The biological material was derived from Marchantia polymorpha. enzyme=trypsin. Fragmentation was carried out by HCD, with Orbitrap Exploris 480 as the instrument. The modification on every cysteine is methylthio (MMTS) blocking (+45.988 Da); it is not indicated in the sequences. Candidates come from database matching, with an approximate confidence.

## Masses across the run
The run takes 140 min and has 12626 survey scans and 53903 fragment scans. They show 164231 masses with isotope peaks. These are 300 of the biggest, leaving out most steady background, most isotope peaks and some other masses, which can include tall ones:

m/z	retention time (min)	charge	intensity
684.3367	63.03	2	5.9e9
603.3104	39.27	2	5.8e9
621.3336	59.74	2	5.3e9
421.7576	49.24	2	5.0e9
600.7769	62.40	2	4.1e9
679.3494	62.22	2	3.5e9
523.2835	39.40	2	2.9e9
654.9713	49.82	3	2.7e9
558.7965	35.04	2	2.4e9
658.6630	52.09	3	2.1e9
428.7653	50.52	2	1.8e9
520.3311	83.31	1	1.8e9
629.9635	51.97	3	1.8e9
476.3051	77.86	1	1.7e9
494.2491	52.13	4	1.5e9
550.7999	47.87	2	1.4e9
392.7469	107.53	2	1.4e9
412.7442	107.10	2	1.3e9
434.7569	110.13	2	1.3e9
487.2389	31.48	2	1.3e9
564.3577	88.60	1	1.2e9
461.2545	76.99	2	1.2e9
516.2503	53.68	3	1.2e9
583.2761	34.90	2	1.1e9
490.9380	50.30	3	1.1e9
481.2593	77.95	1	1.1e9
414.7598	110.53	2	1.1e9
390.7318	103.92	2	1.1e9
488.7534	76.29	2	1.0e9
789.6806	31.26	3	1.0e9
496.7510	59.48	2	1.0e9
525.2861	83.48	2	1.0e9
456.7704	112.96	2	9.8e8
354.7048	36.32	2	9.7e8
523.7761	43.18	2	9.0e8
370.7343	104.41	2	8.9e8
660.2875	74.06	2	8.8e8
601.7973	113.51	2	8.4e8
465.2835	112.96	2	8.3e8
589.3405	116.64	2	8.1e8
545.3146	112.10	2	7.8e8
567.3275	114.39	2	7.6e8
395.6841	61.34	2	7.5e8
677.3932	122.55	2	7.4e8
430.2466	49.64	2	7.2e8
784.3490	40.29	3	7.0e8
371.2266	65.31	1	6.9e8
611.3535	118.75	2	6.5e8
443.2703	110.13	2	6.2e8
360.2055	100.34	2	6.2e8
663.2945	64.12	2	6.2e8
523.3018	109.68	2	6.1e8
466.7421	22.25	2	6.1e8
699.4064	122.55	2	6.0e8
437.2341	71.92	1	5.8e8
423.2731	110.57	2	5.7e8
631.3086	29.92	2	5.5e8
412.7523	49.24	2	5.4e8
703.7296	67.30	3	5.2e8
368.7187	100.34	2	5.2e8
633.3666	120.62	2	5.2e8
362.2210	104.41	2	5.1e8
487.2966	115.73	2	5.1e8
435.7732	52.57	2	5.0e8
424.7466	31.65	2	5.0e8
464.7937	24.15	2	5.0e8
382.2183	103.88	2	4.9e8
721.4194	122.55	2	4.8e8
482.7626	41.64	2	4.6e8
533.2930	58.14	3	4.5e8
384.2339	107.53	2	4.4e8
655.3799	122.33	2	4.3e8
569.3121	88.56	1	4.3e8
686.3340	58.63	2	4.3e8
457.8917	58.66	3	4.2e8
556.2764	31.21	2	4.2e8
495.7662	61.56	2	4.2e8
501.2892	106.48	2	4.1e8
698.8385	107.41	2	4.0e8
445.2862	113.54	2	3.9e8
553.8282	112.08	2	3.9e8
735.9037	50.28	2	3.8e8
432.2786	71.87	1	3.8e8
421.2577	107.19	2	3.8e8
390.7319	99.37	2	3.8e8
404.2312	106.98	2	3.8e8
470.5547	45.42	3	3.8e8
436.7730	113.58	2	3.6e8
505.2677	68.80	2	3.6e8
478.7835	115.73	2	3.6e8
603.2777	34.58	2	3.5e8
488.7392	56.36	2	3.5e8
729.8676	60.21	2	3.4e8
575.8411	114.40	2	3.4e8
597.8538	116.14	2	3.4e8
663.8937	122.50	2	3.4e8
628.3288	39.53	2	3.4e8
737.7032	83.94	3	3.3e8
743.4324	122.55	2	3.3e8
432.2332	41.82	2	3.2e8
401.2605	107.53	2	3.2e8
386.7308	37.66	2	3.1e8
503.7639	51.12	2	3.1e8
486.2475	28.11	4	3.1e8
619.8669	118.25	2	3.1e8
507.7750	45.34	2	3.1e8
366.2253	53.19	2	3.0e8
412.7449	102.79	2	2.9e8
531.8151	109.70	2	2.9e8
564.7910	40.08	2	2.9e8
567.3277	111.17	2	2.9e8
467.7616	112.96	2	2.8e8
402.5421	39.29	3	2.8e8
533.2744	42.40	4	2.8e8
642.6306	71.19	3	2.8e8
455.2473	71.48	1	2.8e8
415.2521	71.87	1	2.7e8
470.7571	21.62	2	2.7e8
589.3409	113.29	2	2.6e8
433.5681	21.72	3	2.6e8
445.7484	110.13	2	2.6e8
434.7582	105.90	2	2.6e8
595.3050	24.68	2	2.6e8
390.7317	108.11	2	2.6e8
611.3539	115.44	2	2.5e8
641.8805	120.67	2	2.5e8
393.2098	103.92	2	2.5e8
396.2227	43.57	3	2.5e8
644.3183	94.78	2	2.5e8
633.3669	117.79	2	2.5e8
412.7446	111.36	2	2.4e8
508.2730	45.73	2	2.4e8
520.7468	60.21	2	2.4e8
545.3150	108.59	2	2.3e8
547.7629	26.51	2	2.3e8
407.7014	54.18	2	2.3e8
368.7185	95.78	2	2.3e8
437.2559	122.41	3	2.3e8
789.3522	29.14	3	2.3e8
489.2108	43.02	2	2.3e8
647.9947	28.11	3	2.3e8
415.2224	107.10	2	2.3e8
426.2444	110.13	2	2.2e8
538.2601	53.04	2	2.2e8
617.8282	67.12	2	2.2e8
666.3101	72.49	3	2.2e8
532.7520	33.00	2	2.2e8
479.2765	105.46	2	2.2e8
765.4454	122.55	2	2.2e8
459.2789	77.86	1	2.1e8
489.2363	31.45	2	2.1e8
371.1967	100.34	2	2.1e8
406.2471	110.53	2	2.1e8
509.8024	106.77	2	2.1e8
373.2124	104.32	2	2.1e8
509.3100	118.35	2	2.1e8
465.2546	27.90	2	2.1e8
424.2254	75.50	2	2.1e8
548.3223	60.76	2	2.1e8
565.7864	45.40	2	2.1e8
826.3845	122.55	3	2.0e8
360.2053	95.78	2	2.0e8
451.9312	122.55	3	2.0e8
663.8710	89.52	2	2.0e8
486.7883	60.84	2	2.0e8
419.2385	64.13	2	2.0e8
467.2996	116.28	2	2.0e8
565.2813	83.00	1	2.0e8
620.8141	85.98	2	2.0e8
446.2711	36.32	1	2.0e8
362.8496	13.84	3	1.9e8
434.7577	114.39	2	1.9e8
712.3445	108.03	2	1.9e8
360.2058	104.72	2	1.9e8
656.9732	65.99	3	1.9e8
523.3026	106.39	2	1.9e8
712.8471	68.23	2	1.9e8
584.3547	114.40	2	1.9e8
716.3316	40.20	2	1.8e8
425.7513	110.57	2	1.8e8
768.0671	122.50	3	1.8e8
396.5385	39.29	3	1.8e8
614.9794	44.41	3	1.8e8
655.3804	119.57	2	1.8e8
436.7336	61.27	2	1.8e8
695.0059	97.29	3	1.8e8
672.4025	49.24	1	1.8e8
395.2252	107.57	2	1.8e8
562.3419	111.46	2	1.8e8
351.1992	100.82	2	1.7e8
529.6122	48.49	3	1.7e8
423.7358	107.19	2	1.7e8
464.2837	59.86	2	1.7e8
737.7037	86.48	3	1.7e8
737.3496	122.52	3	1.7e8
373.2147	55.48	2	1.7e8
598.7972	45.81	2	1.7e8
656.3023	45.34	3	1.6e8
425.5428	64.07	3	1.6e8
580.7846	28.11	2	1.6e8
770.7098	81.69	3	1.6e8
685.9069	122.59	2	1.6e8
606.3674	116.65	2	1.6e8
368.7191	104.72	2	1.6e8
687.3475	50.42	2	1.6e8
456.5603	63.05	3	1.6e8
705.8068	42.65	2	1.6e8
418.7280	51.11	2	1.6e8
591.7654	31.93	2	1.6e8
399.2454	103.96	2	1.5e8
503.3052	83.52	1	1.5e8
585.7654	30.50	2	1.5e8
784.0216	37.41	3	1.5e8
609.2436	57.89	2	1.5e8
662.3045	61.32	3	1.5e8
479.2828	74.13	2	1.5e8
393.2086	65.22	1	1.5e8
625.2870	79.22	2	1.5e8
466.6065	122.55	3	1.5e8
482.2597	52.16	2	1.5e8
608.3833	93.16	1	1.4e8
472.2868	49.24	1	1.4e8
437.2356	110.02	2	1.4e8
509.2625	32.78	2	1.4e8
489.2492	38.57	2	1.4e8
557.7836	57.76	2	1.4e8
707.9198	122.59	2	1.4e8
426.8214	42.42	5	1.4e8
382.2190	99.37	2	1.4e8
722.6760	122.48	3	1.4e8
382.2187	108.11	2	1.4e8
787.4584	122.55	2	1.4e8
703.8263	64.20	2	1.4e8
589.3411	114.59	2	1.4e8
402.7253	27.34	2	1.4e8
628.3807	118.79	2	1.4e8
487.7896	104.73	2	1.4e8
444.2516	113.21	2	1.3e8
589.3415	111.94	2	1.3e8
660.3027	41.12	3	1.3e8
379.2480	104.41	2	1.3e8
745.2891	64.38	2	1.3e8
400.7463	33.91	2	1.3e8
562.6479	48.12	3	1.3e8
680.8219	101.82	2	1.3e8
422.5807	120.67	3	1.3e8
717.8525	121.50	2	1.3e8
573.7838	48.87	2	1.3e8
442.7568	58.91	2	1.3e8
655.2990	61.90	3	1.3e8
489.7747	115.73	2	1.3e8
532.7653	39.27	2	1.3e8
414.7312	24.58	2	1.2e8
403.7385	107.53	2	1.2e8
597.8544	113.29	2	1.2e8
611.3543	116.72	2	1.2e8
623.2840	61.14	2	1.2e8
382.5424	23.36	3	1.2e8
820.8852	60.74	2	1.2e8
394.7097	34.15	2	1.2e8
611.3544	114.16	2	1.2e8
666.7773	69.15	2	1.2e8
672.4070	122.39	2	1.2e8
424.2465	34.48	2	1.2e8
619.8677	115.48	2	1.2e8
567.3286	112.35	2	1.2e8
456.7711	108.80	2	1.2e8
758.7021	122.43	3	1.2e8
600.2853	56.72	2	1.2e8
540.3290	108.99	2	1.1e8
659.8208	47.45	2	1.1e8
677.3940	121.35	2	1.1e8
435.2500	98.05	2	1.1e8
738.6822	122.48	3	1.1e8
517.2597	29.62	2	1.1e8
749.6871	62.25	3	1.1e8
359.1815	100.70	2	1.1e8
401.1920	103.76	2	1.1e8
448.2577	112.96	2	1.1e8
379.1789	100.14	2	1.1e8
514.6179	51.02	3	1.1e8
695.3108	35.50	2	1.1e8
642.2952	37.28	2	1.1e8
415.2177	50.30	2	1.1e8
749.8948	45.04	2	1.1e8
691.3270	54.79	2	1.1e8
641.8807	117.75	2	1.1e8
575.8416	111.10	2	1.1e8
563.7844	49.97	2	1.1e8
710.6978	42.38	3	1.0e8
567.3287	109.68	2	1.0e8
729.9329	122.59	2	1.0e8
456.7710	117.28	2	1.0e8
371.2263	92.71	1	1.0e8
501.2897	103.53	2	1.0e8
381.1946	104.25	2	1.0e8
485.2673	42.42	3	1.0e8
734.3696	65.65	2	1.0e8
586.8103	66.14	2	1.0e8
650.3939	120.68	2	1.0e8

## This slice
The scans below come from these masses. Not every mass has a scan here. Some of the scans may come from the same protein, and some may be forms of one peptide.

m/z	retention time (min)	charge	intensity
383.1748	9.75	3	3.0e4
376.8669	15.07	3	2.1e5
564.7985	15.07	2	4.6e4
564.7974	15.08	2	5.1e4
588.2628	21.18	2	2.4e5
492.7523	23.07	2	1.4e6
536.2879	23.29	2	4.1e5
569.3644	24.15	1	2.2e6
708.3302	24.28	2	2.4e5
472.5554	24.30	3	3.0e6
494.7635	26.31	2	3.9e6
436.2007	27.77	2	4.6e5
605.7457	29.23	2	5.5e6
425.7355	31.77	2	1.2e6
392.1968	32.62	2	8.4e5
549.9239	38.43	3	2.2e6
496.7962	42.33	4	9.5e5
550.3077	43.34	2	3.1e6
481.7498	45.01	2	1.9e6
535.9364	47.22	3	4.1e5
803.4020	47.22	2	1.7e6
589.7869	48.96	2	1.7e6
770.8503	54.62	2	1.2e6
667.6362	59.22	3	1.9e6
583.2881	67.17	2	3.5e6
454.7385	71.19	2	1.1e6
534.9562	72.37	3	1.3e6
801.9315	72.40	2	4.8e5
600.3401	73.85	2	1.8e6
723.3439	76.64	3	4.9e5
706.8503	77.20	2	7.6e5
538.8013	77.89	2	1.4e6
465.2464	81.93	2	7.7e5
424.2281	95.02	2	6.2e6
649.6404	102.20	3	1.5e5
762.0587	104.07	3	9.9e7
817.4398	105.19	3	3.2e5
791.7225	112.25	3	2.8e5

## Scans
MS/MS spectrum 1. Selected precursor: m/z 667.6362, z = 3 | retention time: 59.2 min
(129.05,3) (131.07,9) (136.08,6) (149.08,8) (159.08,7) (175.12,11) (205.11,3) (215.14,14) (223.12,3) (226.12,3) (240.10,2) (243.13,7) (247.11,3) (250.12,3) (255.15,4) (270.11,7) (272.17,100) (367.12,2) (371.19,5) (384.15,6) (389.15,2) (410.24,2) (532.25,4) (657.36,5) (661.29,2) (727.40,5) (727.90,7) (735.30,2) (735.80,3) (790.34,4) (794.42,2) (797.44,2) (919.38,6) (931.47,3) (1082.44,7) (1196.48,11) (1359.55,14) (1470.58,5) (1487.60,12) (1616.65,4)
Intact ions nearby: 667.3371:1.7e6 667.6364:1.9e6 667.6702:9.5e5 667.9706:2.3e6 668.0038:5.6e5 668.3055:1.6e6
Rank 1: LEQYNYEEEYRPDPR
Match probability: 90%
Lower-ranked matches: -
From: GYF domain-containing protein (AXG93_1231s1160, A0A176VRI1)
Annotated peaks:
136.08,immonium Y
175.12,y1
215.14,a2
243.13,b2
255.15,y2-NH3
272.17,y2
371.19,b3
532.25,int. YRPD

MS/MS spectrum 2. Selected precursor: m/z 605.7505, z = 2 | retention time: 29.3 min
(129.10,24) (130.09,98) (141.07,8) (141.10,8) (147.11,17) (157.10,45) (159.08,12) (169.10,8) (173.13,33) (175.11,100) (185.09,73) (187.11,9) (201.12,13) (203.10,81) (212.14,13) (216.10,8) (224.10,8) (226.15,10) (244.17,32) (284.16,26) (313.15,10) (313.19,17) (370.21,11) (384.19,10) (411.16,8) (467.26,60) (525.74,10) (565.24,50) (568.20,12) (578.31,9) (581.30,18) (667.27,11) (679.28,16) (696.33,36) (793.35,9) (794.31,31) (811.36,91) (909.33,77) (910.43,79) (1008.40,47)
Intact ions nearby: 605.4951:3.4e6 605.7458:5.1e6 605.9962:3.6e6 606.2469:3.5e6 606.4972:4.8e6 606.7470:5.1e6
Rank 1: TTVDDNPGS[Phospho]PK
Match probability: 99%
Lower-ranked matches: -
From: Rab-GAP TBC domain-containing protein (Mp_zg01250, A0A679DY03)
Annotated peaks:
129.10,y1-H2O
130.09,y1-NH3
147.11,y1
173.13,int. TV-CO
175.11,a2
185.09,b2-H2O
201.12,int. TV
203.10,b2
226.15,y2-H2O
244.17,y2
284.16,b3-H2O
313.19,y3-H3PO4
370.21,y4-H3PO4
411.16,y3
467.26,y5-H3PO4
565.24,y5
581.30,y6-H3PO4
679.28,y6
696.33,y7-H3PO4
794.31,y7
811.36,y8-H3PO4
909.33,y8
910.43,y9-H3PO4
1008.40,y9

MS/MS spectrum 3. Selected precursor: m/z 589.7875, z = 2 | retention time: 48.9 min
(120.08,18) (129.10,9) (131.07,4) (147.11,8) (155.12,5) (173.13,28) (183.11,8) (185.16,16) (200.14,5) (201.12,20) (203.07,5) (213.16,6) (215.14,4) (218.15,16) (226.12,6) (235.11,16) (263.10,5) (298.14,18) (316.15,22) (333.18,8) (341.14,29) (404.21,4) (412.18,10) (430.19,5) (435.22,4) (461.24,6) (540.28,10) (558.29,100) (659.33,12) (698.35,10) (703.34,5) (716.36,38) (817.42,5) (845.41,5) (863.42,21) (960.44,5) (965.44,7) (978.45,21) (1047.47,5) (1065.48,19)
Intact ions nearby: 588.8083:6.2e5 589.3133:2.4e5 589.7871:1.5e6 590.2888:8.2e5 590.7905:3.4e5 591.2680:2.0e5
Rank 1: LSDFGTPGADAK
Match probability: 99%
Lower-ranked matches: -
From: monodehydroascorbate reductase (NADH) (Mp_1g17590, A0AAF6AR94)
Annotated peaks:
120.08,immonium F
129.10,y1-H2O
147.11,y1
173.13,a2
183.11,b2-H2O
200.14,y2-H2O
201.12,b2
203.07,int. SD
218.15,y2
226.12,int. PGA
235.11,int. DF-CO
263.10,int. DF
298.14,b3-H2O
316.15,b3
333.18,y3
341.14,int. PGAD
404.21,y4
412.18,int. PGADA
461.24,y5
540.28,y6-H2O
558.29,y6
659.33,y7
698.35,y8-H2O
716.36,y8
845.41,y9-H2O
863.42,y9
960.44,y10-H2O
978.45,y10
1047.47,y11-H2O
1065.48,y11

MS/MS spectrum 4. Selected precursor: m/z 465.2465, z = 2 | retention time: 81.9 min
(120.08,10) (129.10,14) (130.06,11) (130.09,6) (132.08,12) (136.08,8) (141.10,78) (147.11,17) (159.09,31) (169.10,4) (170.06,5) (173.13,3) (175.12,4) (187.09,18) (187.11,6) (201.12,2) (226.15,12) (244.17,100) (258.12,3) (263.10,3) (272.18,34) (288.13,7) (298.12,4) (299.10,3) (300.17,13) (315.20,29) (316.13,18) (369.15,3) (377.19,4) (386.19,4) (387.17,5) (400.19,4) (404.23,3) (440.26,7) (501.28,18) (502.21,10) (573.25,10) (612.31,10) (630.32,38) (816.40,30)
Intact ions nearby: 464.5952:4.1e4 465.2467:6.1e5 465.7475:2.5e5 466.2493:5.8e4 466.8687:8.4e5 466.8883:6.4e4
Rank 1: LWEWAPK
Match probability: 99%
Lower-ranked matches: -
From: V-type proton ATPase catalytic subunit A (AXG93_3506s1250, A0A176VMB8)
Annotated peaks:
129.10,y1-H2O
130.09,y1-NH3
141.10,int. AP-CO
147.11,y1
159.09,immonium W
169.10,int. AP
226.15,y2-H2O
244.17,y2
258.12,int. WA
272.18,a2
288.13,int. WE-CO
298.12,int. WE-H2O
300.17,b2
315.20,y3
316.13,int. WE
369.15,int. EWA-H2O
387.17,int. EWA
400.19,y6-NH3++
501.28,y4
502.21,int. WEW
573.25,int. WEWA
612.31,y5-H2O
630.32,y5
816.40,y6

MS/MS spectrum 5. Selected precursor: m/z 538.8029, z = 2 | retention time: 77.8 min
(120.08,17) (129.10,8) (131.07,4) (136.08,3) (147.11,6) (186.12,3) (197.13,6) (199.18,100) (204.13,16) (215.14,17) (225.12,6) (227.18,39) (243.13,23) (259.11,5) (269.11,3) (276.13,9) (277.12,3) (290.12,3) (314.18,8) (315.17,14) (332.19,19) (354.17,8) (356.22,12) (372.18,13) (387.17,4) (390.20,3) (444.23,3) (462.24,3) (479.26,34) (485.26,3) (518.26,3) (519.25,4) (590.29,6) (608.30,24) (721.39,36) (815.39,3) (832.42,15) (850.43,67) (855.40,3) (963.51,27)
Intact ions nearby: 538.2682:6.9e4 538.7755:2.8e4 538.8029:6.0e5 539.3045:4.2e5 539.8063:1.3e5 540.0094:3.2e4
Rank 1: ILELEFQGK
Match probability: 99%
Lower-ranked matches: -
From: V-type proton ATPase catalytic subunit A (AXG93_3506s1250, A0A176VMB8)
Annotated peaks:
120.08,immonium F
129.10,y1-H2O
147.11,y1
186.12,y2-H2O
199.18,a2
204.13,y2
215.14,int. LE-CO
225.12,int. LE-H2O
227.18,b2
243.13,int. LE
259.11,int. EF-H2O
276.13,int. FQ
277.12,int. EF
314.18,y3-H2O
315.17,y3-NH3
332.19,y3
354.17,int. ELE-H2O
356.22,b3
372.18,int. ELE
390.20,int. LEF
462.24,y4-NH3
479.26,y4
485.26,int. LELE
518.26,int. LEFQ
519.25,int. ELEF
590.29,y5-H2O
608.30,y5
721.39,y6
832.42,y7-H2O
850.43,y7
963.51,y8

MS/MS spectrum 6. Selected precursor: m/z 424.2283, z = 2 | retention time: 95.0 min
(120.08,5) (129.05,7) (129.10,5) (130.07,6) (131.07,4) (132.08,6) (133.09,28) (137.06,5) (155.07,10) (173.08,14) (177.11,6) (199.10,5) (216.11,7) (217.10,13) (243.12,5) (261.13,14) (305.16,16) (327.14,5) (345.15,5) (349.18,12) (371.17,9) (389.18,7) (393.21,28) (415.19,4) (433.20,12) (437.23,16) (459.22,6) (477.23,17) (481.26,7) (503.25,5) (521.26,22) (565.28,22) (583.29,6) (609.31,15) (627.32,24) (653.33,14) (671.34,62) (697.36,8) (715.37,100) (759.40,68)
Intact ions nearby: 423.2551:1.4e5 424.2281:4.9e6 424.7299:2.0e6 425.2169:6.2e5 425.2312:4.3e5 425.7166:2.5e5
Rank 1: unknown

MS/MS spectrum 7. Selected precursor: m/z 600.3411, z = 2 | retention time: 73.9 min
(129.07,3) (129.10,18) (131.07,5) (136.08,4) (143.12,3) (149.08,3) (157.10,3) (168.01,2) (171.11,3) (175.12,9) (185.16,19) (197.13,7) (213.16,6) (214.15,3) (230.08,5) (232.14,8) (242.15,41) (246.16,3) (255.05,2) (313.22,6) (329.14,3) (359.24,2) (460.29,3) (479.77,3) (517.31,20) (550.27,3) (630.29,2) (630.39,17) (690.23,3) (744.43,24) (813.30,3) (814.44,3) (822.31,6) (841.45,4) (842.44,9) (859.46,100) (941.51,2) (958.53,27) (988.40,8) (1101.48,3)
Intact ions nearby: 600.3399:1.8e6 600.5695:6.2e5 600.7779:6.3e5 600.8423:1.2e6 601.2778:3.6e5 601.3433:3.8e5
Rank 1: AGIVDEKQLAR
Match probability: 99%
Lower-ranked matches: -
From: Uncharacterized protein (Mp_3g13860, A0AAF6B0J0)
Annotated peaks:
129.07,b2
143.12,int. GI-CO
171.11,int. GI
175.12,y1
185.16,int. IV-CO
213.16,int. IV
214.15,a3
242.15,b3
246.16,y2
359.24,y3
479.77,y8++
744.43,y6
842.44,y7-NH3
859.46,y7
941.51,y8-NH3
958.53,y8

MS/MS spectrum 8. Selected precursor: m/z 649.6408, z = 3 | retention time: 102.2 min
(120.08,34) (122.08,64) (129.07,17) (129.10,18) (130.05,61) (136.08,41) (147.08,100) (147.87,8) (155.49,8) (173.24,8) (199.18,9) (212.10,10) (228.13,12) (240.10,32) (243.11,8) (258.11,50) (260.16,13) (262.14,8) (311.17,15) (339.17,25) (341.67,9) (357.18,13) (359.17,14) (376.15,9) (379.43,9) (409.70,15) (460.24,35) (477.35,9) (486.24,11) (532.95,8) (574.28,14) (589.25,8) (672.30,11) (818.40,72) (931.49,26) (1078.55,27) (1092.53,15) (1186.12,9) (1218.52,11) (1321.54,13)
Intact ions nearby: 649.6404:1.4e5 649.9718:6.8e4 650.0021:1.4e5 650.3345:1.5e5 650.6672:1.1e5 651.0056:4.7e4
Rank 1: none found

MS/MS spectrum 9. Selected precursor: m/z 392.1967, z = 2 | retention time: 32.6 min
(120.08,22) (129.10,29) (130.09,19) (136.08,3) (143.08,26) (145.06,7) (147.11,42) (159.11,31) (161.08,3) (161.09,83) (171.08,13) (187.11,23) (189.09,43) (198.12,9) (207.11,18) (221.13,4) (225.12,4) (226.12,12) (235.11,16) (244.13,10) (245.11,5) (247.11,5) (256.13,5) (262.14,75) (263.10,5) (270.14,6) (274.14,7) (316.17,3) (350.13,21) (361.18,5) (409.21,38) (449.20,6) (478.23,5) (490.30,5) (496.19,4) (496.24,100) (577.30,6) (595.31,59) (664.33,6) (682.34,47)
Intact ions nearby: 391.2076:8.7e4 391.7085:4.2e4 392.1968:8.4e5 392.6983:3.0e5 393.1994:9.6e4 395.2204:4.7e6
Rank 1: TSVSFDK
Match probability: 99%
Lower-ranked matches: -
From: Obg-like ATPase 1 (AXG93_4905s1210, A0A176VJC2)
Annotated peaks:
120.08,immonium F
129.10,y1-H2O
130.09,y1-NH3
147.11,y1
159.11,int. SV-CO
161.09,a2
171.08,b2-H2O
187.11,int. SV
189.09,b2
207.11,int. SF-CO
235.11,int. SF
244.13,y2-H2O
245.11,y2-NH3
256.13,int. SVS-H2O
262.14,y2
263.10,int. FD
270.14,b3-H2O
274.14,int. SVS
350.13,int. SFD
409.21,y3
449.20,int. VSFD
478.23,y4-H2O
496.24,y4
577.30,y5-H2O
595.31,y5
664.33,y6-H2O
682.34,y6

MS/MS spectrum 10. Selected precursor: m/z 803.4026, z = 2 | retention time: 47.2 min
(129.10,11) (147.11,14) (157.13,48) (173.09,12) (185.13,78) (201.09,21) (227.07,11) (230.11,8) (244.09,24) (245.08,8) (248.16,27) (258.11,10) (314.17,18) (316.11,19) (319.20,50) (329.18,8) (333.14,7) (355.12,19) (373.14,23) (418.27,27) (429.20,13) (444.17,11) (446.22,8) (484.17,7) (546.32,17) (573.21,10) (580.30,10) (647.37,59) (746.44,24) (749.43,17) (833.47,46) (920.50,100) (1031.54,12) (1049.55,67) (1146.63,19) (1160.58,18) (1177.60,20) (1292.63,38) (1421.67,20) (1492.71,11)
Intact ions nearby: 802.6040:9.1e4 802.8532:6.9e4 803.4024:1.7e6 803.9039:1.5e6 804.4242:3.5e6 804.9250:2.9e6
Rank 1: IAEDQESSVTQVATK
Match probability: 99%
Lower-ranked matches: -
From: assimilatory sulfite reductase (ferredoxin) (AXG93_2520s1130, A0A176W3K7)
Annotated peaks:
129.10,y1-H2O
147.11,y1
157.13,a2
173.09,int. AT
185.13,b2
201.09,int. AE
227.07,int. ED-H2O
230.11,int. TQ
244.09,int. DQ
245.08,int. ED
248.16,y2
258.11,int. QE
314.17,b3
316.11,int. AED
319.20,y3
329.18,int. VTQ
355.12,int. EDQ-H2O
373.14,int. EDQ
418.27,y4
429.20,b4
444.17,int. AEDQ
546.32,y5
580.30,y11-H2O++
647.37,y6
746.44,y7
833.47,y8
920.50,y9
1031.54,y10-H2O
1049.55,y10
1160.58,y11-NH3
1177.60,y11
1292.63,y12
1421.67,y13
1492.71,y14

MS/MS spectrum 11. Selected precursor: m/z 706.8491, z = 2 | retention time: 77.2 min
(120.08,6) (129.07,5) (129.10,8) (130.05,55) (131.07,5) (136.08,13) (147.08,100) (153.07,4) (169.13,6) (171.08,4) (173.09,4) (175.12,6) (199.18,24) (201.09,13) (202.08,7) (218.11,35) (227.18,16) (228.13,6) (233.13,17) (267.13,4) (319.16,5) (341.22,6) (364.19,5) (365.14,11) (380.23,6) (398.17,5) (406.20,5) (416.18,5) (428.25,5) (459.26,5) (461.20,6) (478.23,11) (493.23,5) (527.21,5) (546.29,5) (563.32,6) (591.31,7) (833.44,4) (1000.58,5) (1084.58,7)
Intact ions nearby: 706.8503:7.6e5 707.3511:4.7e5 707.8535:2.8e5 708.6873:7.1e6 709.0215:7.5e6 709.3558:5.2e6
Rank 1: ILNSYLESSSTAQ
Match probability: 99%
Lower-ranked matches: -
From: assimilatory sulfite reductase (ferredoxin) (AXG93_2520s1130, A0A176W3K7)
Annotated peaks:
129.07,y1-H2O
130.05,y1-NH3
136.08,immonium Y
147.08,y1
173.09,int. TA
199.18,a2
201.09,y2-NH3
202.08,int. NS
218.11,y2
227.18,b2
228.13,int. LN
319.16,y3
341.22,b3
364.19,int. SYL
365.14,int. NSY
406.20,y4
428.25,b4
478.23,int. LNSY
493.23,y5
563.32,a5
591.31,b5
833.44,b7

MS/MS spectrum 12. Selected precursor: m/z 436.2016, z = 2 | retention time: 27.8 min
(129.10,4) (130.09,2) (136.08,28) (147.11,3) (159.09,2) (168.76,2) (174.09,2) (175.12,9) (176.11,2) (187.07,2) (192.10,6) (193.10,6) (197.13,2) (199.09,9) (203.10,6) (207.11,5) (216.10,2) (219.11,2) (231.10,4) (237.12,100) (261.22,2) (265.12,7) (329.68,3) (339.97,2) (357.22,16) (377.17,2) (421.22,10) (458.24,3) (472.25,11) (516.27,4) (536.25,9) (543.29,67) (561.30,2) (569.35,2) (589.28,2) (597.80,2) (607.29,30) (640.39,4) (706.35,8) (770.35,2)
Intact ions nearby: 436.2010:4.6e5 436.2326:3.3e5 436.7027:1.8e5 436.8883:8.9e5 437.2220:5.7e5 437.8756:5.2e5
Rank 1: TYADVM[Oxidation]R
Match probability: 99%
Lower-ranked matches: -
From: Obg-like ATPase 1 (AXG93_4905s1210, A0A176VJC2)
Annotated peaks:
136.08,immonium Y
175.12,y1
187.07,int. AD
237.12,a2
265.12,b2
357.22,y3-CH4SO
377.17,y6-NH3++
421.22,y3
472.25,y4-CH4SO
536.25,y4
543.29,y5-CH4SO
589.28,y5-H2O
607.29,y5
706.35,y6-CH4SO
770.35,y6

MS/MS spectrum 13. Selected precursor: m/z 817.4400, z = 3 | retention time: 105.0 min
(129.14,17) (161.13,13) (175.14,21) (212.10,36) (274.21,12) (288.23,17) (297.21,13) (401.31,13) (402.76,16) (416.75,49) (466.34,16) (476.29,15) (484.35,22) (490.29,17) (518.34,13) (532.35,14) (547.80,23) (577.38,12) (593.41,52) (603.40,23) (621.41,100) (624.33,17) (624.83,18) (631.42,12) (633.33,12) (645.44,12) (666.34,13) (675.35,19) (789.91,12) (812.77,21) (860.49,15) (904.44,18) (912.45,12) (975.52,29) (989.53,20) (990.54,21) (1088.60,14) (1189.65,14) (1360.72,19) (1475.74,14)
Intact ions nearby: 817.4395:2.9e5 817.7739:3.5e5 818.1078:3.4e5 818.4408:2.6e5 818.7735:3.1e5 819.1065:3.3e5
Rank 1: unidentified

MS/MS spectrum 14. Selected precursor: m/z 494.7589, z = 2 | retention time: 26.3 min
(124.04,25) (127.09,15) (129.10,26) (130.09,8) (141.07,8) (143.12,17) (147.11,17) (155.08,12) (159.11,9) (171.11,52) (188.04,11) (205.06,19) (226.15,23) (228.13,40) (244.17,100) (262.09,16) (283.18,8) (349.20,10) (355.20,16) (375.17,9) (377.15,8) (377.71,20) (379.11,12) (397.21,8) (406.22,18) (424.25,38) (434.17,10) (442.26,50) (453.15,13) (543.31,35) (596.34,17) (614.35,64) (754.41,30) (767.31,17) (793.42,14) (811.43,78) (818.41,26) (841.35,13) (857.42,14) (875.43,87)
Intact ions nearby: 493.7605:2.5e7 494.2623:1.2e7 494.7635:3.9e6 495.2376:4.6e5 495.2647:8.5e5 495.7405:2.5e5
Rank 1: LGGM[Oxidation]ATPTPK
Match probability: 99%
Lower-ranked matches: -
From: Obg-like ATPase 1 (AXG93_4905s1210, A0A176VJC2)
Annotated peaks:
129.10,y1-H2O
130.09,y1-NH3
143.12,a2
147.11,y1
171.11,b2
205.06,int. GM[Oxidation]
226.15,y2-H2O
228.13,b3
244.17,y2
262.09,int. GGM[Oxidation]
375.17,b4
377.15,int. GM[Oxidation]AT
424.25,y4-H2O
442.26,y4
543.31,y5
596.34,y6-H2O
614.35,y6
754.41,y8-CH4SO
811.43,y9-CH4SO
818.41,y8
857.42,y9-H2O
875.43,y9

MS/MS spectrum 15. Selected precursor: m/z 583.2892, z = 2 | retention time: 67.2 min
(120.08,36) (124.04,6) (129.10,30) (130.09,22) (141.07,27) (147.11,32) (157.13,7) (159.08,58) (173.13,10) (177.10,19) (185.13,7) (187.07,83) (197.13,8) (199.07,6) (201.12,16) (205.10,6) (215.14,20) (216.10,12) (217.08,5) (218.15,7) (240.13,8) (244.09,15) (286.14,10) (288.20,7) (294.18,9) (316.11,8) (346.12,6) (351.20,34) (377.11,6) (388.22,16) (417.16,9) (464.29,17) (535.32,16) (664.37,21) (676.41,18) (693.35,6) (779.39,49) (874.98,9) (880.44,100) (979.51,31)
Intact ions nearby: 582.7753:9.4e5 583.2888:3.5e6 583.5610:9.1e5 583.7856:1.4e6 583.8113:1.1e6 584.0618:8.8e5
Rank 1: GEVTDEALGFK
Match probability: 99%
Lower-ranked matches: -
From: Obg-like ATPase 1 (AXG93_4905s1210, A0A176VJC2)
Annotated peaks:
120.08,immonium F
129.10,y1-H2O
130.09,y1-NH3
147.11,y1
157.13,int. AL-CO
159.08,a2
173.13,int. VT-CO
177.10,int. GF-CO
185.13,int. AL
187.07,b2
199.07,int. TD-H2O
201.12,int. VT
205.10,int. GF
217.08,int. TD
286.14,b3
294.18,y2
316.11,int. DEA
346.12,int. TDE
351.20,y3
417.16,int. TDEA
464.29,y4
535.32,y5
664.37,y6
779.39,y7
880.44,y8
979.51,y9

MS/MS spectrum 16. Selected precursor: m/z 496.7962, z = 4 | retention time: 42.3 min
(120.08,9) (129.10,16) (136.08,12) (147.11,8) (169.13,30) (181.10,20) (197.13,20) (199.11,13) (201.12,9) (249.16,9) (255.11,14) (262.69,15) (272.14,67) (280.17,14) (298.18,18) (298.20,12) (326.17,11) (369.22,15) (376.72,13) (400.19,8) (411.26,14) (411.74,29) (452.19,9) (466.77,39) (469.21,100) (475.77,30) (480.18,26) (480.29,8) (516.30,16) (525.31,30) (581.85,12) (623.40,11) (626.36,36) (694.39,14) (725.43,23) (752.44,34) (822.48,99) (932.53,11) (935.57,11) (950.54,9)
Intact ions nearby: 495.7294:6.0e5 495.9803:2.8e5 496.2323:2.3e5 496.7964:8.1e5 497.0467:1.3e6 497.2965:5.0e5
Rank 1: RKPVAAEPTVLPVEPPRK
Match probability: 99%
Lower-ranked matches: -
From: Brix domain-containing protein (Mp_4g04670, A0AAF6B6E0)
Annotated peaks:
129.10,y1-H2O
147.11,y1
169.13,int. PV-CO
181.10,int. PT-H2O
197.13,int. PV
199.11,int. PT
201.12,int. TV
249.16,y4++
280.17,int. PTV-H2O
298.18,int. PTV
326.17,int. PVE
376.72,b7++
411.26,int. PTVL
411.74,y7++
466.77,b9-H2O++
475.77,b9++
480.29,y4-NH3
516.30,b10-H2O++
525.31,b10++
581.85,b11++
623.40,b6
626.36,y5
725.43,y6
752.44,b7
822.48,y7
932.53,b9-H2O
935.57,y8
950.54,b9

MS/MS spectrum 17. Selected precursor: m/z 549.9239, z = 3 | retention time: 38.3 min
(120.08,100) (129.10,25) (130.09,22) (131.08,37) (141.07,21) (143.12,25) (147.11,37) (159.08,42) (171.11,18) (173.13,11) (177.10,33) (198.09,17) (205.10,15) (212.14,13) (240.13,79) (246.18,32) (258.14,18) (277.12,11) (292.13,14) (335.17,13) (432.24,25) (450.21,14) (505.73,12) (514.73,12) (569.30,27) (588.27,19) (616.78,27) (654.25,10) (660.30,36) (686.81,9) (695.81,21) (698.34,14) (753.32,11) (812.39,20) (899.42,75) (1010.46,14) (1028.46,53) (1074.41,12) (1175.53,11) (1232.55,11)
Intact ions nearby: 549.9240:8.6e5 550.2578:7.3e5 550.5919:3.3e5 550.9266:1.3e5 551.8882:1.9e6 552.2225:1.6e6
Rank 1: GTVASGFESNEHGEVK
Match probability: 99%
Lower-ranked matches: -
From: monodehydroascorbate reductase (NADH) (Mp_1g17590, A0AAF6AR94)
Annotated peaks:
120.08,immonium F
129.10,y1-H2O
130.09,y1-NH3
131.08,a2
141.07,b2-H2O
143.12,int. VA-CO
147.11,y1
159.08,b2
171.11,int. VA
177.10,int. GF-CO
205.10,int. GF
240.13,b3-H2O
246.18,y2
258.14,b3
277.12,int. FE
292.13,int. SGF
432.24,y4
450.21,y8++
505.73,y9-H2O++
514.73,y9++
569.30,y5
588.27,y10++
616.78,y11++
660.30,y12++
686.81,y13-H2O++
695.81,y13++
698.34,y6
812.39,y7
899.42,y8
1010.46,y9-H2O
1028.46,y9
1175.53,y10
1232.55,y11

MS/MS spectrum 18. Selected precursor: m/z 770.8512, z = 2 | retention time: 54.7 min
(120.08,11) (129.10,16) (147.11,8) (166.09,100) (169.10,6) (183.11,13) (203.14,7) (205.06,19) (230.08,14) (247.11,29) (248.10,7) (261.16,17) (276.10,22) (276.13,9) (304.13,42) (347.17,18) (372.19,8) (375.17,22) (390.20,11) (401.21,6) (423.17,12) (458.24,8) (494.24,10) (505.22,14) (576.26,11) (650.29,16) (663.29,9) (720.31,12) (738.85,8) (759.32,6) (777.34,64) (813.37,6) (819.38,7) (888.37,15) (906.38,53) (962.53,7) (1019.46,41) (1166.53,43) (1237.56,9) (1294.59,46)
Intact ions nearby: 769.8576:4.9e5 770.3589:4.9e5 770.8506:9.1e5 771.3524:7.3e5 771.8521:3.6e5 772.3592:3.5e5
Rank 1: VM[Oxidation]GAFLEGGSADENK
Match probability: 99%
Lower-ranked matches: -
From: monodehydroascorbate reductase (NADH) (Mp_1g17590, A0AAF6AR94)
Annotated peaks:
120.08,immonium F
129.10,y1-H2O
147.11,y1
183.11,b2-CH4SO
205.06,int. M[Oxidation]G
247.11,b2
261.16,y2
276.10,int. M[Oxidation]GA
276.13,a3
304.13,b3
347.17,a4
372.19,y3-H2O
375.17,b4
390.20,y3
423.17,int. M[Oxidation]GAF
458.24,b5-CH4SO
505.22,y4
576.26,y5
663.29,y6
720.31,y7
738.85,precursor-CH4SO++
759.32,y8-H2O
777.34,y8
888.37,y9-H2O
906.38,y9
1019.46,y10
1166.53,y11
1237.56,y12
1294.59,y13

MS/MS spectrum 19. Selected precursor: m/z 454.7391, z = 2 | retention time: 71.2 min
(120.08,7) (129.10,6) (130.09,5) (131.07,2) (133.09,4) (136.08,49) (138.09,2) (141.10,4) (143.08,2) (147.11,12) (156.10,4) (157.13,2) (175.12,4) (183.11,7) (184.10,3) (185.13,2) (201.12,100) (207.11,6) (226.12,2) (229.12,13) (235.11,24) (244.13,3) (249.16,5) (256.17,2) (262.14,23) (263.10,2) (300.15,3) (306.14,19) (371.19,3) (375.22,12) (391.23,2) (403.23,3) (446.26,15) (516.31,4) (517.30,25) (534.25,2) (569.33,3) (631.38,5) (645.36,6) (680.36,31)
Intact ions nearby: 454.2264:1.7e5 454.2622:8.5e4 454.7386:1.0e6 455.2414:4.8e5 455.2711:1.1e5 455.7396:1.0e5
Rank 1: DLYAALDK
Match probability: 99%
Lower-ranked matches: -
From: assimilatory sulfite reductase (ferredoxin) (AXG93_2520s1130, A0A176W3K7)
Annotated peaks:
129.10,y1-H2O
130.09,y1-NH3
136.08,immonium Y
143.08,int. AA
147.11,y1
157.13,int. AL-CO
185.13,int. AL
201.12,a2
207.11,int. YA-CO
229.12,b2
235.11,int. YA
244.13,y2-H2O
256.17,int. AAL
262.14,y2
300.15,int. ALD
306.14,int. YAA
371.19,int. AALD
375.22,y3
446.26,y4
517.30,y5
534.25,b5
680.36,y6

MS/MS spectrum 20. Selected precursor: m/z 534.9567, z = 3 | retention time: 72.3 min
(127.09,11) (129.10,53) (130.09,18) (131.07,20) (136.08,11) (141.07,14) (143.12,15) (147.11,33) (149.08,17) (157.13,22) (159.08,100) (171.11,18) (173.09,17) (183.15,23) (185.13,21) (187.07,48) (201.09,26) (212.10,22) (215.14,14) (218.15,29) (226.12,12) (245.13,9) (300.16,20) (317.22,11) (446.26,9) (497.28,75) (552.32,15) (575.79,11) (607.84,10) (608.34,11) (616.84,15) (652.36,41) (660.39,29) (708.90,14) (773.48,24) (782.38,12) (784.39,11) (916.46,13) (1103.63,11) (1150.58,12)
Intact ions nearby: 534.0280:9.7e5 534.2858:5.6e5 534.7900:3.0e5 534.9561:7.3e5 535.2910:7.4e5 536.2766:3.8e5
Rank 1: DALAESDKITLEVAK
Match probability: 99%
Lower-ranked matches: -
From: V-type proton ATPase catalytic subunit A (AXG93_3506s1250, A0A176VMB8)
Annotated peaks:
129.10,y1-H2O
130.09,y1-NH3
143.12,int. VA-CO
147.11,y1
157.13,int. AL-CO
159.08,a2
171.11,int. VA
173.09,int. AE-CO
185.13,int. AL
187.07,b2
201.09,int. AE
215.14,int. IT
218.15,y2
300.16,b3
317.22,y3
446.26,y4
552.32,y10++
607.84,y11-H2O++
608.34,y11-H2O++ isotope
616.84,y11++
652.36,y12++
660.39,y6
708.90,y13++
773.48,y7
1103.63,y10

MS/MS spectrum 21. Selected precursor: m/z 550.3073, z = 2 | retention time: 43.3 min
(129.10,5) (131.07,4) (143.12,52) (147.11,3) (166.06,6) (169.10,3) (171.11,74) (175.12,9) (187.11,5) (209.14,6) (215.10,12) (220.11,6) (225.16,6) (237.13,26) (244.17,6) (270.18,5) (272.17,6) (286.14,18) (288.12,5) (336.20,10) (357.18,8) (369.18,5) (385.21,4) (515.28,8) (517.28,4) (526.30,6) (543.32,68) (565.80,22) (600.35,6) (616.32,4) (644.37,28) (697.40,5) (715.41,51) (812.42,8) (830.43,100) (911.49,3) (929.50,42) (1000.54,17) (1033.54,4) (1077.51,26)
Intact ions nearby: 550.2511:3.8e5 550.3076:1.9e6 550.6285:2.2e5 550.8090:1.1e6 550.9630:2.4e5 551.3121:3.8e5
Rank 1: VAVDATPTVAR
Match probability: 99%
Lower-ranked matches: -
From: Obg-like ATPase 1 (AXG93_4905s1210, A0A176VJC2)
Annotated peaks:
143.12,a2
171.11,b2
175.12,y1
187.11,int. VD-CO
215.10,int. VD
270.18,b3
272.17,y5++
286.14,int. AVD
288.12,int. DAT
357.18,int. AVDA
385.21,b4
526.30,y5-NH3
543.32,y5
644.37,y6
697.40,y7-H2O
715.41,y7
812.42,y8-H2O
830.43,y8
911.49,y9-H2O
929.50,y9
1000.54,y10

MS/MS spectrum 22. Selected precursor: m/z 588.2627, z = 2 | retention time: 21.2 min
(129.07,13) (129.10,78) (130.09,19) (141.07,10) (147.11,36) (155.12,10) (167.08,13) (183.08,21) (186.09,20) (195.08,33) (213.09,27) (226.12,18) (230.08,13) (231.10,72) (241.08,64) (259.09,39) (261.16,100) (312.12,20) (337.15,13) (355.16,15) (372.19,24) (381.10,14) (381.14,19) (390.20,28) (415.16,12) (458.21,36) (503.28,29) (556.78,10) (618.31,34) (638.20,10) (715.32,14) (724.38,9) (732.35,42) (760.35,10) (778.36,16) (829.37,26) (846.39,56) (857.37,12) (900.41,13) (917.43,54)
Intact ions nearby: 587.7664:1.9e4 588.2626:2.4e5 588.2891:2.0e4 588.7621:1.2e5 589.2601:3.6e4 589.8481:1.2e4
Rank 1: unidentified

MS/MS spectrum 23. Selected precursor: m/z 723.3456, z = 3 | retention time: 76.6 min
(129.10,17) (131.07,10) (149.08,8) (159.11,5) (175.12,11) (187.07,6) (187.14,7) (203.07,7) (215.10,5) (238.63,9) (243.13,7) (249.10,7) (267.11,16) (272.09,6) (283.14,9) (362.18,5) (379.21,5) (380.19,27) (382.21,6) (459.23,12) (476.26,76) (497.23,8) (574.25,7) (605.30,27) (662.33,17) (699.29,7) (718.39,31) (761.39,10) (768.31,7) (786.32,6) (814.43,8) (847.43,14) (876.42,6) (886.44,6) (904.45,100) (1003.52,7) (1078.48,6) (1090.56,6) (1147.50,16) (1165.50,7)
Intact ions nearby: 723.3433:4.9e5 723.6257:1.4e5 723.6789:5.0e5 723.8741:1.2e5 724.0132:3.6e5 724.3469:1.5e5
Rank 1: EHLPGQVDSDSVGEIEPGFR
Match probability: 99%
Lower-ranked matches: -
From: Rab-GAP TBC domain-containing protein (Mp_zg01250, A0A679DY03)
Annotated peaks:
175.12,y1
187.07,int. GE
203.07,int. DS
215.10,int. VD
238.63,y4++
243.13,int. EI
249.10,b2-H2O
267.11,b2
283.14,int. PGQ
362.18,b3-H2O
379.21,y3
380.19,b3
382.21,int. PGQV
459.23,b4-H2O
476.26,y4
497.23,int. PGQVD
574.25,b11-H2O++
605.30,y5
662.33,b6
718.39,y6
761.39,b7
847.43,y7
876.42,b8
886.44,y8-H2O
904.45,y8
1003.52,y9
1078.48,b10
1090.56,y10
1147.50,b11-H2O
1165.50,b11

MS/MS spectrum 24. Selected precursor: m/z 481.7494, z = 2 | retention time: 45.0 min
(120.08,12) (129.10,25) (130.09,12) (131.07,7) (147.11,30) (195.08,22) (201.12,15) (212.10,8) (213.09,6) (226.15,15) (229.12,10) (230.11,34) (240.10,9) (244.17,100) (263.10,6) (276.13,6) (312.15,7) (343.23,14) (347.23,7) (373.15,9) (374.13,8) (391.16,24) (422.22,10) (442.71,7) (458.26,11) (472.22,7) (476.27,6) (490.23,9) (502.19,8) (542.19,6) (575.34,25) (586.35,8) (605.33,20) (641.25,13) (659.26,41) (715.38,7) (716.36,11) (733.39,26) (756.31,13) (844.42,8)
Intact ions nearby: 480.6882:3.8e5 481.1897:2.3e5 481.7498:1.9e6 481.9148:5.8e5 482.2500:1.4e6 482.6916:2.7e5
Rank 1: TQQFDVPK
Match probability: 99%
Lower-ranked matches: -
From: Obg-like ATPase 1 (AXG93_4905s1210, A0A176VJC2)
Annotated peaks:
120.08,immonium F
129.10,y1-H2O
130.09,y1-NH3
147.11,y1
212.10,b2-H2O
213.09,b2-NH3
226.15,y2-H2O
230.11,b2
244.17,y2
263.10,int. FD
276.13,int. QF
312.15,int. DVP
343.23,y3
391.16,int. QFD
422.22,y7-H2O++
458.26,y4
490.23,int. QFDV
605.33,y5
715.38,y6-H2O
716.36,y6-NH3
733.39,y6
844.42,y7-NH3
Another precursor seems to contribute: EREEDPIVETVK (3+), giving y3 347.23, y4 476.27, y5 575.34, b5 659.26, b6 756.31

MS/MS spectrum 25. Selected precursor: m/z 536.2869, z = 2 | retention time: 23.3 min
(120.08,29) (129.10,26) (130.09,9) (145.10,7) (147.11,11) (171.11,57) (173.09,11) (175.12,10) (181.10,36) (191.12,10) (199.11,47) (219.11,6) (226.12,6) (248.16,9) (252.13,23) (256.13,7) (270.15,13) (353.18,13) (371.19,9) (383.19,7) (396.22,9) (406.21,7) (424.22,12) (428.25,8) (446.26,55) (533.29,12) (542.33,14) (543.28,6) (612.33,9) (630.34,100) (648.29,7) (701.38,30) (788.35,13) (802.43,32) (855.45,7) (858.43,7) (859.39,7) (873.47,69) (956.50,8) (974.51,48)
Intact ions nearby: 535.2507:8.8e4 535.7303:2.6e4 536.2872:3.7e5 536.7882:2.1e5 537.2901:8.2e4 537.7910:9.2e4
Rank 1: PTATAPSPTTK
Match probability: 99%
Lower-ranked matches: -
From: assimilatory sulfite reductase (ferredoxin) (AXG93_2520s1130, A0A176W3K7)
Annotated peaks:
129.10,y1-H2O
130.09,y1-NH3
145.10,int. TA-CO
147.11,y1
171.11,a2
173.09,int. TA
181.10,b2-H2O
199.11,b2
248.16,y2
252.13,b3-H2O
256.13,int. APS
270.15,b3
353.18,b4-H2O
371.19,b4
383.19,int. PSPT
424.22,b5-H2O
428.25,y4-H2O
446.26,y4
533.29,y5
612.33,y6-H2O
630.34,y6
701.38,y7
802.43,y8
855.45,y9-H2O
873.47,y9
956.50,y10-H2O
974.51,y10

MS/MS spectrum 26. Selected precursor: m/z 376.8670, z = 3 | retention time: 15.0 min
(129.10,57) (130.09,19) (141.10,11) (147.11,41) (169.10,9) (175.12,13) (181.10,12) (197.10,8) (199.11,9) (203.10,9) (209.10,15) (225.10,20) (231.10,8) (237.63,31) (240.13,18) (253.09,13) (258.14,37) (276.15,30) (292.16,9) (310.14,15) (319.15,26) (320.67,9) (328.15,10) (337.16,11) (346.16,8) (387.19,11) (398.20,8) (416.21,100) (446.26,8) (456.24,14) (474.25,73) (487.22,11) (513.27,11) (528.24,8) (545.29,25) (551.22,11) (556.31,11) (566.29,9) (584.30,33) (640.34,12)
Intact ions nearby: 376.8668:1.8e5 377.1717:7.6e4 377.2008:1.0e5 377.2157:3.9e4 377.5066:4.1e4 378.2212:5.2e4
Rank 1: KASEPAAPTEK
Match probability: 99%
Lower-ranked matches: -
From: Obg-like ATPase 1 (AXG93_4905s1210, A0A176VJC2)
Annotated peaks:
129.10,y1-H2O
130.09,y1-NH3
141.10,int. PA-CO
147.11,y1
169.10,int. PA
181.10,int. PT-H2O
199.11,int. PT
203.10,int. TE-CO
231.10,int. TE
237.63,y4++
240.13,int. PAA
258.14,y2-H2O
276.15,y2
310.14,int. PTE-H2O
328.15,int. PTE
398.20,b4-H2O
416.21,b4
456.24,y4-H2O
474.25,y4
513.27,b5
545.29,y5
556.31,a6
566.29,b6-H2O
584.30,b6

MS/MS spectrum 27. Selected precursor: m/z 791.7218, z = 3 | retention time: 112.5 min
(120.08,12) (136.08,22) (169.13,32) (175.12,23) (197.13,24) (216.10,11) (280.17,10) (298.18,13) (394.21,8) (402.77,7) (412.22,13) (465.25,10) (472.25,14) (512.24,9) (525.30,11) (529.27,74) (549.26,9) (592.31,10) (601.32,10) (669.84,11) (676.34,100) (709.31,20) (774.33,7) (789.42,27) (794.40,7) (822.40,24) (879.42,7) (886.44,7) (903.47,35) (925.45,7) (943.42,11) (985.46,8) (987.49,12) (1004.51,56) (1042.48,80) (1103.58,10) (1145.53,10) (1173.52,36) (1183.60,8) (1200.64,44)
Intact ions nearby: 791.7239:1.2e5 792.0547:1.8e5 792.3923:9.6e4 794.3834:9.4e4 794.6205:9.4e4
Rank 1: VDIHEDLYGMPVTNLFGPAER
Match probability: 99%
Lower-ranked matches: -
From: Rab-GAP TBC domain-containing protein (Mp_zg01250, A0A679DY03)
Annotated peaks:
120.08,immonium F
136.08,immonium Y
169.13,int. PV-CO
175.12,y1
197.13,int. PV
216.10,int. TN
280.17,int. PVT-H2O
298.18,int. PVT
412.22,int. PVTN
465.25,b4
472.25,y4
512.24,y5-NH3
525.30,int. PVTNL
529.27,y5
592.31,y11-NH3++
676.34,y6
709.31,b6
789.42,y7
794.40,a7
822.40,b7
886.44,y8-NH3
903.47,y8
985.46,b8
987.49,y9-NH3
1004.51,y9
1042.48,b9
1103.58,y10
1145.53,a10
1173.52,b10
1183.60,y11-NH3
1200.64,y11

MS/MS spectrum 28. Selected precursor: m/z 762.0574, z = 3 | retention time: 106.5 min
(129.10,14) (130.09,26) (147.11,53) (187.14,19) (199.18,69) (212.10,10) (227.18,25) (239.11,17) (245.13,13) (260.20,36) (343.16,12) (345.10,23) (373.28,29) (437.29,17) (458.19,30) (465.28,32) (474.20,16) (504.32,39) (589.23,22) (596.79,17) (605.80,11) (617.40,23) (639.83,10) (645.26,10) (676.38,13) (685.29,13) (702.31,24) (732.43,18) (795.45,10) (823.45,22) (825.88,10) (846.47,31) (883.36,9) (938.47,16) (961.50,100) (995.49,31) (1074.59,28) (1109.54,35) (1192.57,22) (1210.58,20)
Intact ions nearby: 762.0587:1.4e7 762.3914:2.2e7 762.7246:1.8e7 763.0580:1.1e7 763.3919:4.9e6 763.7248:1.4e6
Rank 1: no peptide assigned

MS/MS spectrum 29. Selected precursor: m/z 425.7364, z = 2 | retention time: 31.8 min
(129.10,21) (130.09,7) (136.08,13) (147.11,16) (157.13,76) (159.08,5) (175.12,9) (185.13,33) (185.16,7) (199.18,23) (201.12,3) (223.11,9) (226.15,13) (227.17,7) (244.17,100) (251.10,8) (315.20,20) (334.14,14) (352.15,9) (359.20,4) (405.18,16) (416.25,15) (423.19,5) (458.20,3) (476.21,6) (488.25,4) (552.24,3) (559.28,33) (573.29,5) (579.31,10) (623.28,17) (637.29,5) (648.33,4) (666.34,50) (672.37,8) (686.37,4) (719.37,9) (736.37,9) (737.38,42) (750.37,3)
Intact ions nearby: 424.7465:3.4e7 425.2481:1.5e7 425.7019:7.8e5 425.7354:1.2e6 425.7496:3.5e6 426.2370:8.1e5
Rank 1: LASYTAPK
Match probability: 99%
Lower-ranked matches: -
From: Obg-like ATPase 1 (AXG93_4905s1210, A0A176VJC2)
Annotated peaks:
129.10,y1-H2O
130.09,y1-NH3
136.08,immonium Y
147.11,y1
157.13,a2
159.08,int. AS
185.13,b2
223.11,int. SY-CO
226.15,y2-H2O
244.17,y2
251.10,int. SY
315.20,y3
334.14,int. SYT-H2O
352.15,int. SYT
416.25,y4
579.31,y5
648.33,y6-H2O
666.34,y6
719.37,y7-H2O
737.38,y7

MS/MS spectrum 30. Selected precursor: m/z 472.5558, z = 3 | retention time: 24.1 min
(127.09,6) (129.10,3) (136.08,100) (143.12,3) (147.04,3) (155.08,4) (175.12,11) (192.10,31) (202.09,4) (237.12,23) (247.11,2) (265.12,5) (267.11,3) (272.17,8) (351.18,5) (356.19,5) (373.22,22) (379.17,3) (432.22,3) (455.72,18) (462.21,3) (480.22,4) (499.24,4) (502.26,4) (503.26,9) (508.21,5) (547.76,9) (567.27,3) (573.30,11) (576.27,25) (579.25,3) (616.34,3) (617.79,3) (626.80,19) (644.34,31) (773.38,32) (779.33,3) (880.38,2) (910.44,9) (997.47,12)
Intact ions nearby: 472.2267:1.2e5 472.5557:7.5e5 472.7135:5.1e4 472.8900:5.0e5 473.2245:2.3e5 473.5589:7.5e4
Rank 1: YTGPSHEAAEPTR
Match probability: 99%
Lower-ranked matches: -
From: Rab-GAP TBC domain-containing protein (Mp_zg01250, A0A679DY03)
Annotated peaks:
127.09,int. GP-CO
136.08,immonium Y
155.08,int. GP
175.12,y1
237.12,a2
247.11,b2-H2O
265.12,b2
267.11,int. HE
356.19,y3-NH3
373.22,y3
379.17,int. GPSH
455.72,y8++
499.24,y9++
502.26,y4
547.76,y10++
567.27,y11-H2O++
573.30,y5
576.27,y11++
617.79,y12-H2O++
626.80,y12++
644.34,y6
773.38,y7
910.44,y8
997.47,y9

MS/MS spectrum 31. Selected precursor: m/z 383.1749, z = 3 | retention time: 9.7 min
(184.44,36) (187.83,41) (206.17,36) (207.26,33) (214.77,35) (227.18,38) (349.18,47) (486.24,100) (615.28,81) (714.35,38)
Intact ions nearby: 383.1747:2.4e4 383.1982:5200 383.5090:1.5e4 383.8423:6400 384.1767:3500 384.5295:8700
Rank 1: M[Oxidation]GSAAVEHSSR
Match probability: 90%
Lower-ranked matches: -
From: Uncharacterized protein (Mp_1g28850, A0AAF6AVC8)
Annotated peaks:
349.18,y3
486.24,y4
615.28,y5
714.35,y6

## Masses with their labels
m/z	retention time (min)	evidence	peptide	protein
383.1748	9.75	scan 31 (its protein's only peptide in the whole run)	M[Oxidation]GSAAVEHSSR	Uncharacterized protein (A0AAF6AVC8) (rests on one peptide)
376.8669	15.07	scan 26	KASEPAAPTEK	Obg-like ATPase 1 (A0A176VJC2)
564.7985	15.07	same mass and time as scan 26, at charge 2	KASEPAAPTEK	Obg-like ATPase 1 (A0A176VJC2)
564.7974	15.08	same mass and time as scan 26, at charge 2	KASEPAAPTEK	Obg-like ATPase 1 (A0A176VJC2)
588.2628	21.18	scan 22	unassigned	-
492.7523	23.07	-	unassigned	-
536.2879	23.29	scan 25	PTATAPSPTTK	assimilatory sulfite reductase (ferredoxin) (A0A176W3K7)
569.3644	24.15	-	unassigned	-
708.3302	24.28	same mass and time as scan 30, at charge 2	YTGPSHEAAEPTR	Rab-GAP TBC domain-containing protein (A0A679DY03)
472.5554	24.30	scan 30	YTGPSHEAAEPTR	Rab-GAP TBC domain-containing protein (A0A679DY03)
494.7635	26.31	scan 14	LGGM[Oxidation]ATPTPK	Obg-like ATPase 1 (A0A176VJC2)
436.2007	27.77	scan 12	TYADVM[Oxidation]R	Obg-like ATPase 1 (A0A176VJC2)
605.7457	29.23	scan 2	TTVDDNPGS[Phospho]PK	Rab-GAP TBC domain-containing protein (A0A679DY03)
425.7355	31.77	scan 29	LASYTAPK	Obg-like ATPase 1 (A0A176VJC2)
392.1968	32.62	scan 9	TSVSFDK	Obg-like ATPase 1 (A0A176VJC2)
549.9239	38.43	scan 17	GTVASGFESNEHGEVK	monodehydroascorbate reductase (NADH) (A0AAF6AR94)
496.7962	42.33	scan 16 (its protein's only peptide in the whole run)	RKPVAAEPTVLPVEPPRK	Brix domain-containing protein (A0AAF6B6E0) (rests on one peptide)
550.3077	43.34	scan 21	VAVDATPTVAR	Obg-like ATPase 1 (A0A176VJC2)
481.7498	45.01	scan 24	TQQFDVPK	Obg-like ATPase 1 (A0A176VJC2)
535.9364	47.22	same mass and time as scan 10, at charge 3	IAEDQESSVTQVATK	assimilatory sulfite reductase (ferredoxin) (A0A176W3K7)
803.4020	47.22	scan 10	IAEDQESSVTQVATK	assimilatory sulfite reductase (ferredoxin) (A0A176W3K7)
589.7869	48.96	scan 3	LSDFGTPGADAK	monodehydroascorbate reductase (NADH) (A0AAF6AR94)
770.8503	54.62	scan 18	VM[Oxidation]GAFLEGGSADENK	monodehydroascorbate reductase (NADH) (A0AAF6AR94)
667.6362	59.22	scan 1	LEQYNYEEEYRPDPR	GYF domain-containing protein (A0A176VRI1)
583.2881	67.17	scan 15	GEVTDEALGFK	Obg-like ATPase 1 (A0A176VJC2)
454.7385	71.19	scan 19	DLYAALDK	assimilatory sulfite reductase (ferredoxin) (A0A176W3K7)
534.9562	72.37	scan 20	DALAESDKITLEVAK	V-type proton ATPase catalytic subunit A (A0A176VMB8)
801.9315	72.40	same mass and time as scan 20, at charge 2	DALAESDKITLEVAK	V-type proton ATPase catalytic subunit A (A0A176VMB8)
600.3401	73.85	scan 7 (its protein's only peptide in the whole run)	AGIVDEKQLAR	Uncharacterized protein (A0AAF6B0J0) (rests on one peptide)
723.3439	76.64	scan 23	EHLPGQVDSDSVGEIEPGFR	Rab-GAP TBC domain-containing protein (A0A679DY03)
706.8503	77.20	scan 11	ILNSYLESSSTAQ	assimilatory sulfite reductase (ferredoxin) (A0A176W3K7)
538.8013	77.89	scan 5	ILELEFQGK	V-type proton ATPase catalytic subunit A (A0A176VMB8)
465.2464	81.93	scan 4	LWEWAPK	V-type proton ATPase catalytic subunit A (A0A176VMB8)
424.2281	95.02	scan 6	unassigned	-
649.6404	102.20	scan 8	unassigned	-
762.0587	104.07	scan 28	unassigned	-
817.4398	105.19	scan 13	unassigned	-
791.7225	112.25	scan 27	VDIHEDLYGMPVTNLFGPAER	Rab-GAP TBC domain-containing protein (A0A679DY03)

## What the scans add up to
- Scans 2, 23, 27 and 30: 4 peptides of Rab-GAP TBC domain-containing protein (Mp_zg01250, A0A679DY03). These scans cover residues 177-187, 211-244 and 264-283 of its 731 residues.
- Scans 3, 17 and 18: 3 peptides of monodehydroascorbate reductase (NADH) (Mp_1g17590, A0AAF6AR94). These scans cover residues 129-140, 225-240 and 391-405 of its 426 residues.
- Scans 4, 5 and 20: 3 peptides of V-type proton ATPase catalytic subunit A (AXG93_3506s1250, A0A176VMB8). These scans cover residues 169-175, 227-235 and 536-550 of its 1372 residues.
- Scans 9, 12, 14, 15, 21, 24, 26 and 29: 8 peptides of Obg-like ATPase 1 (AXG93_4905s1210, A0A176VJC2). These scans cover residues 26-32, 69-76, 85-95, 137-143, 169-179, 241-251, 292-301 and 429-436 of its 1794 residues.
- Scans 10, 11, 19 and 25: 4 peptides of assimilatory sulfite reductase (ferredoxin) (AXG93_2520s1130, A0A176W3K7). These scans cover residues 174-184 and 769-804 of its 804 residues.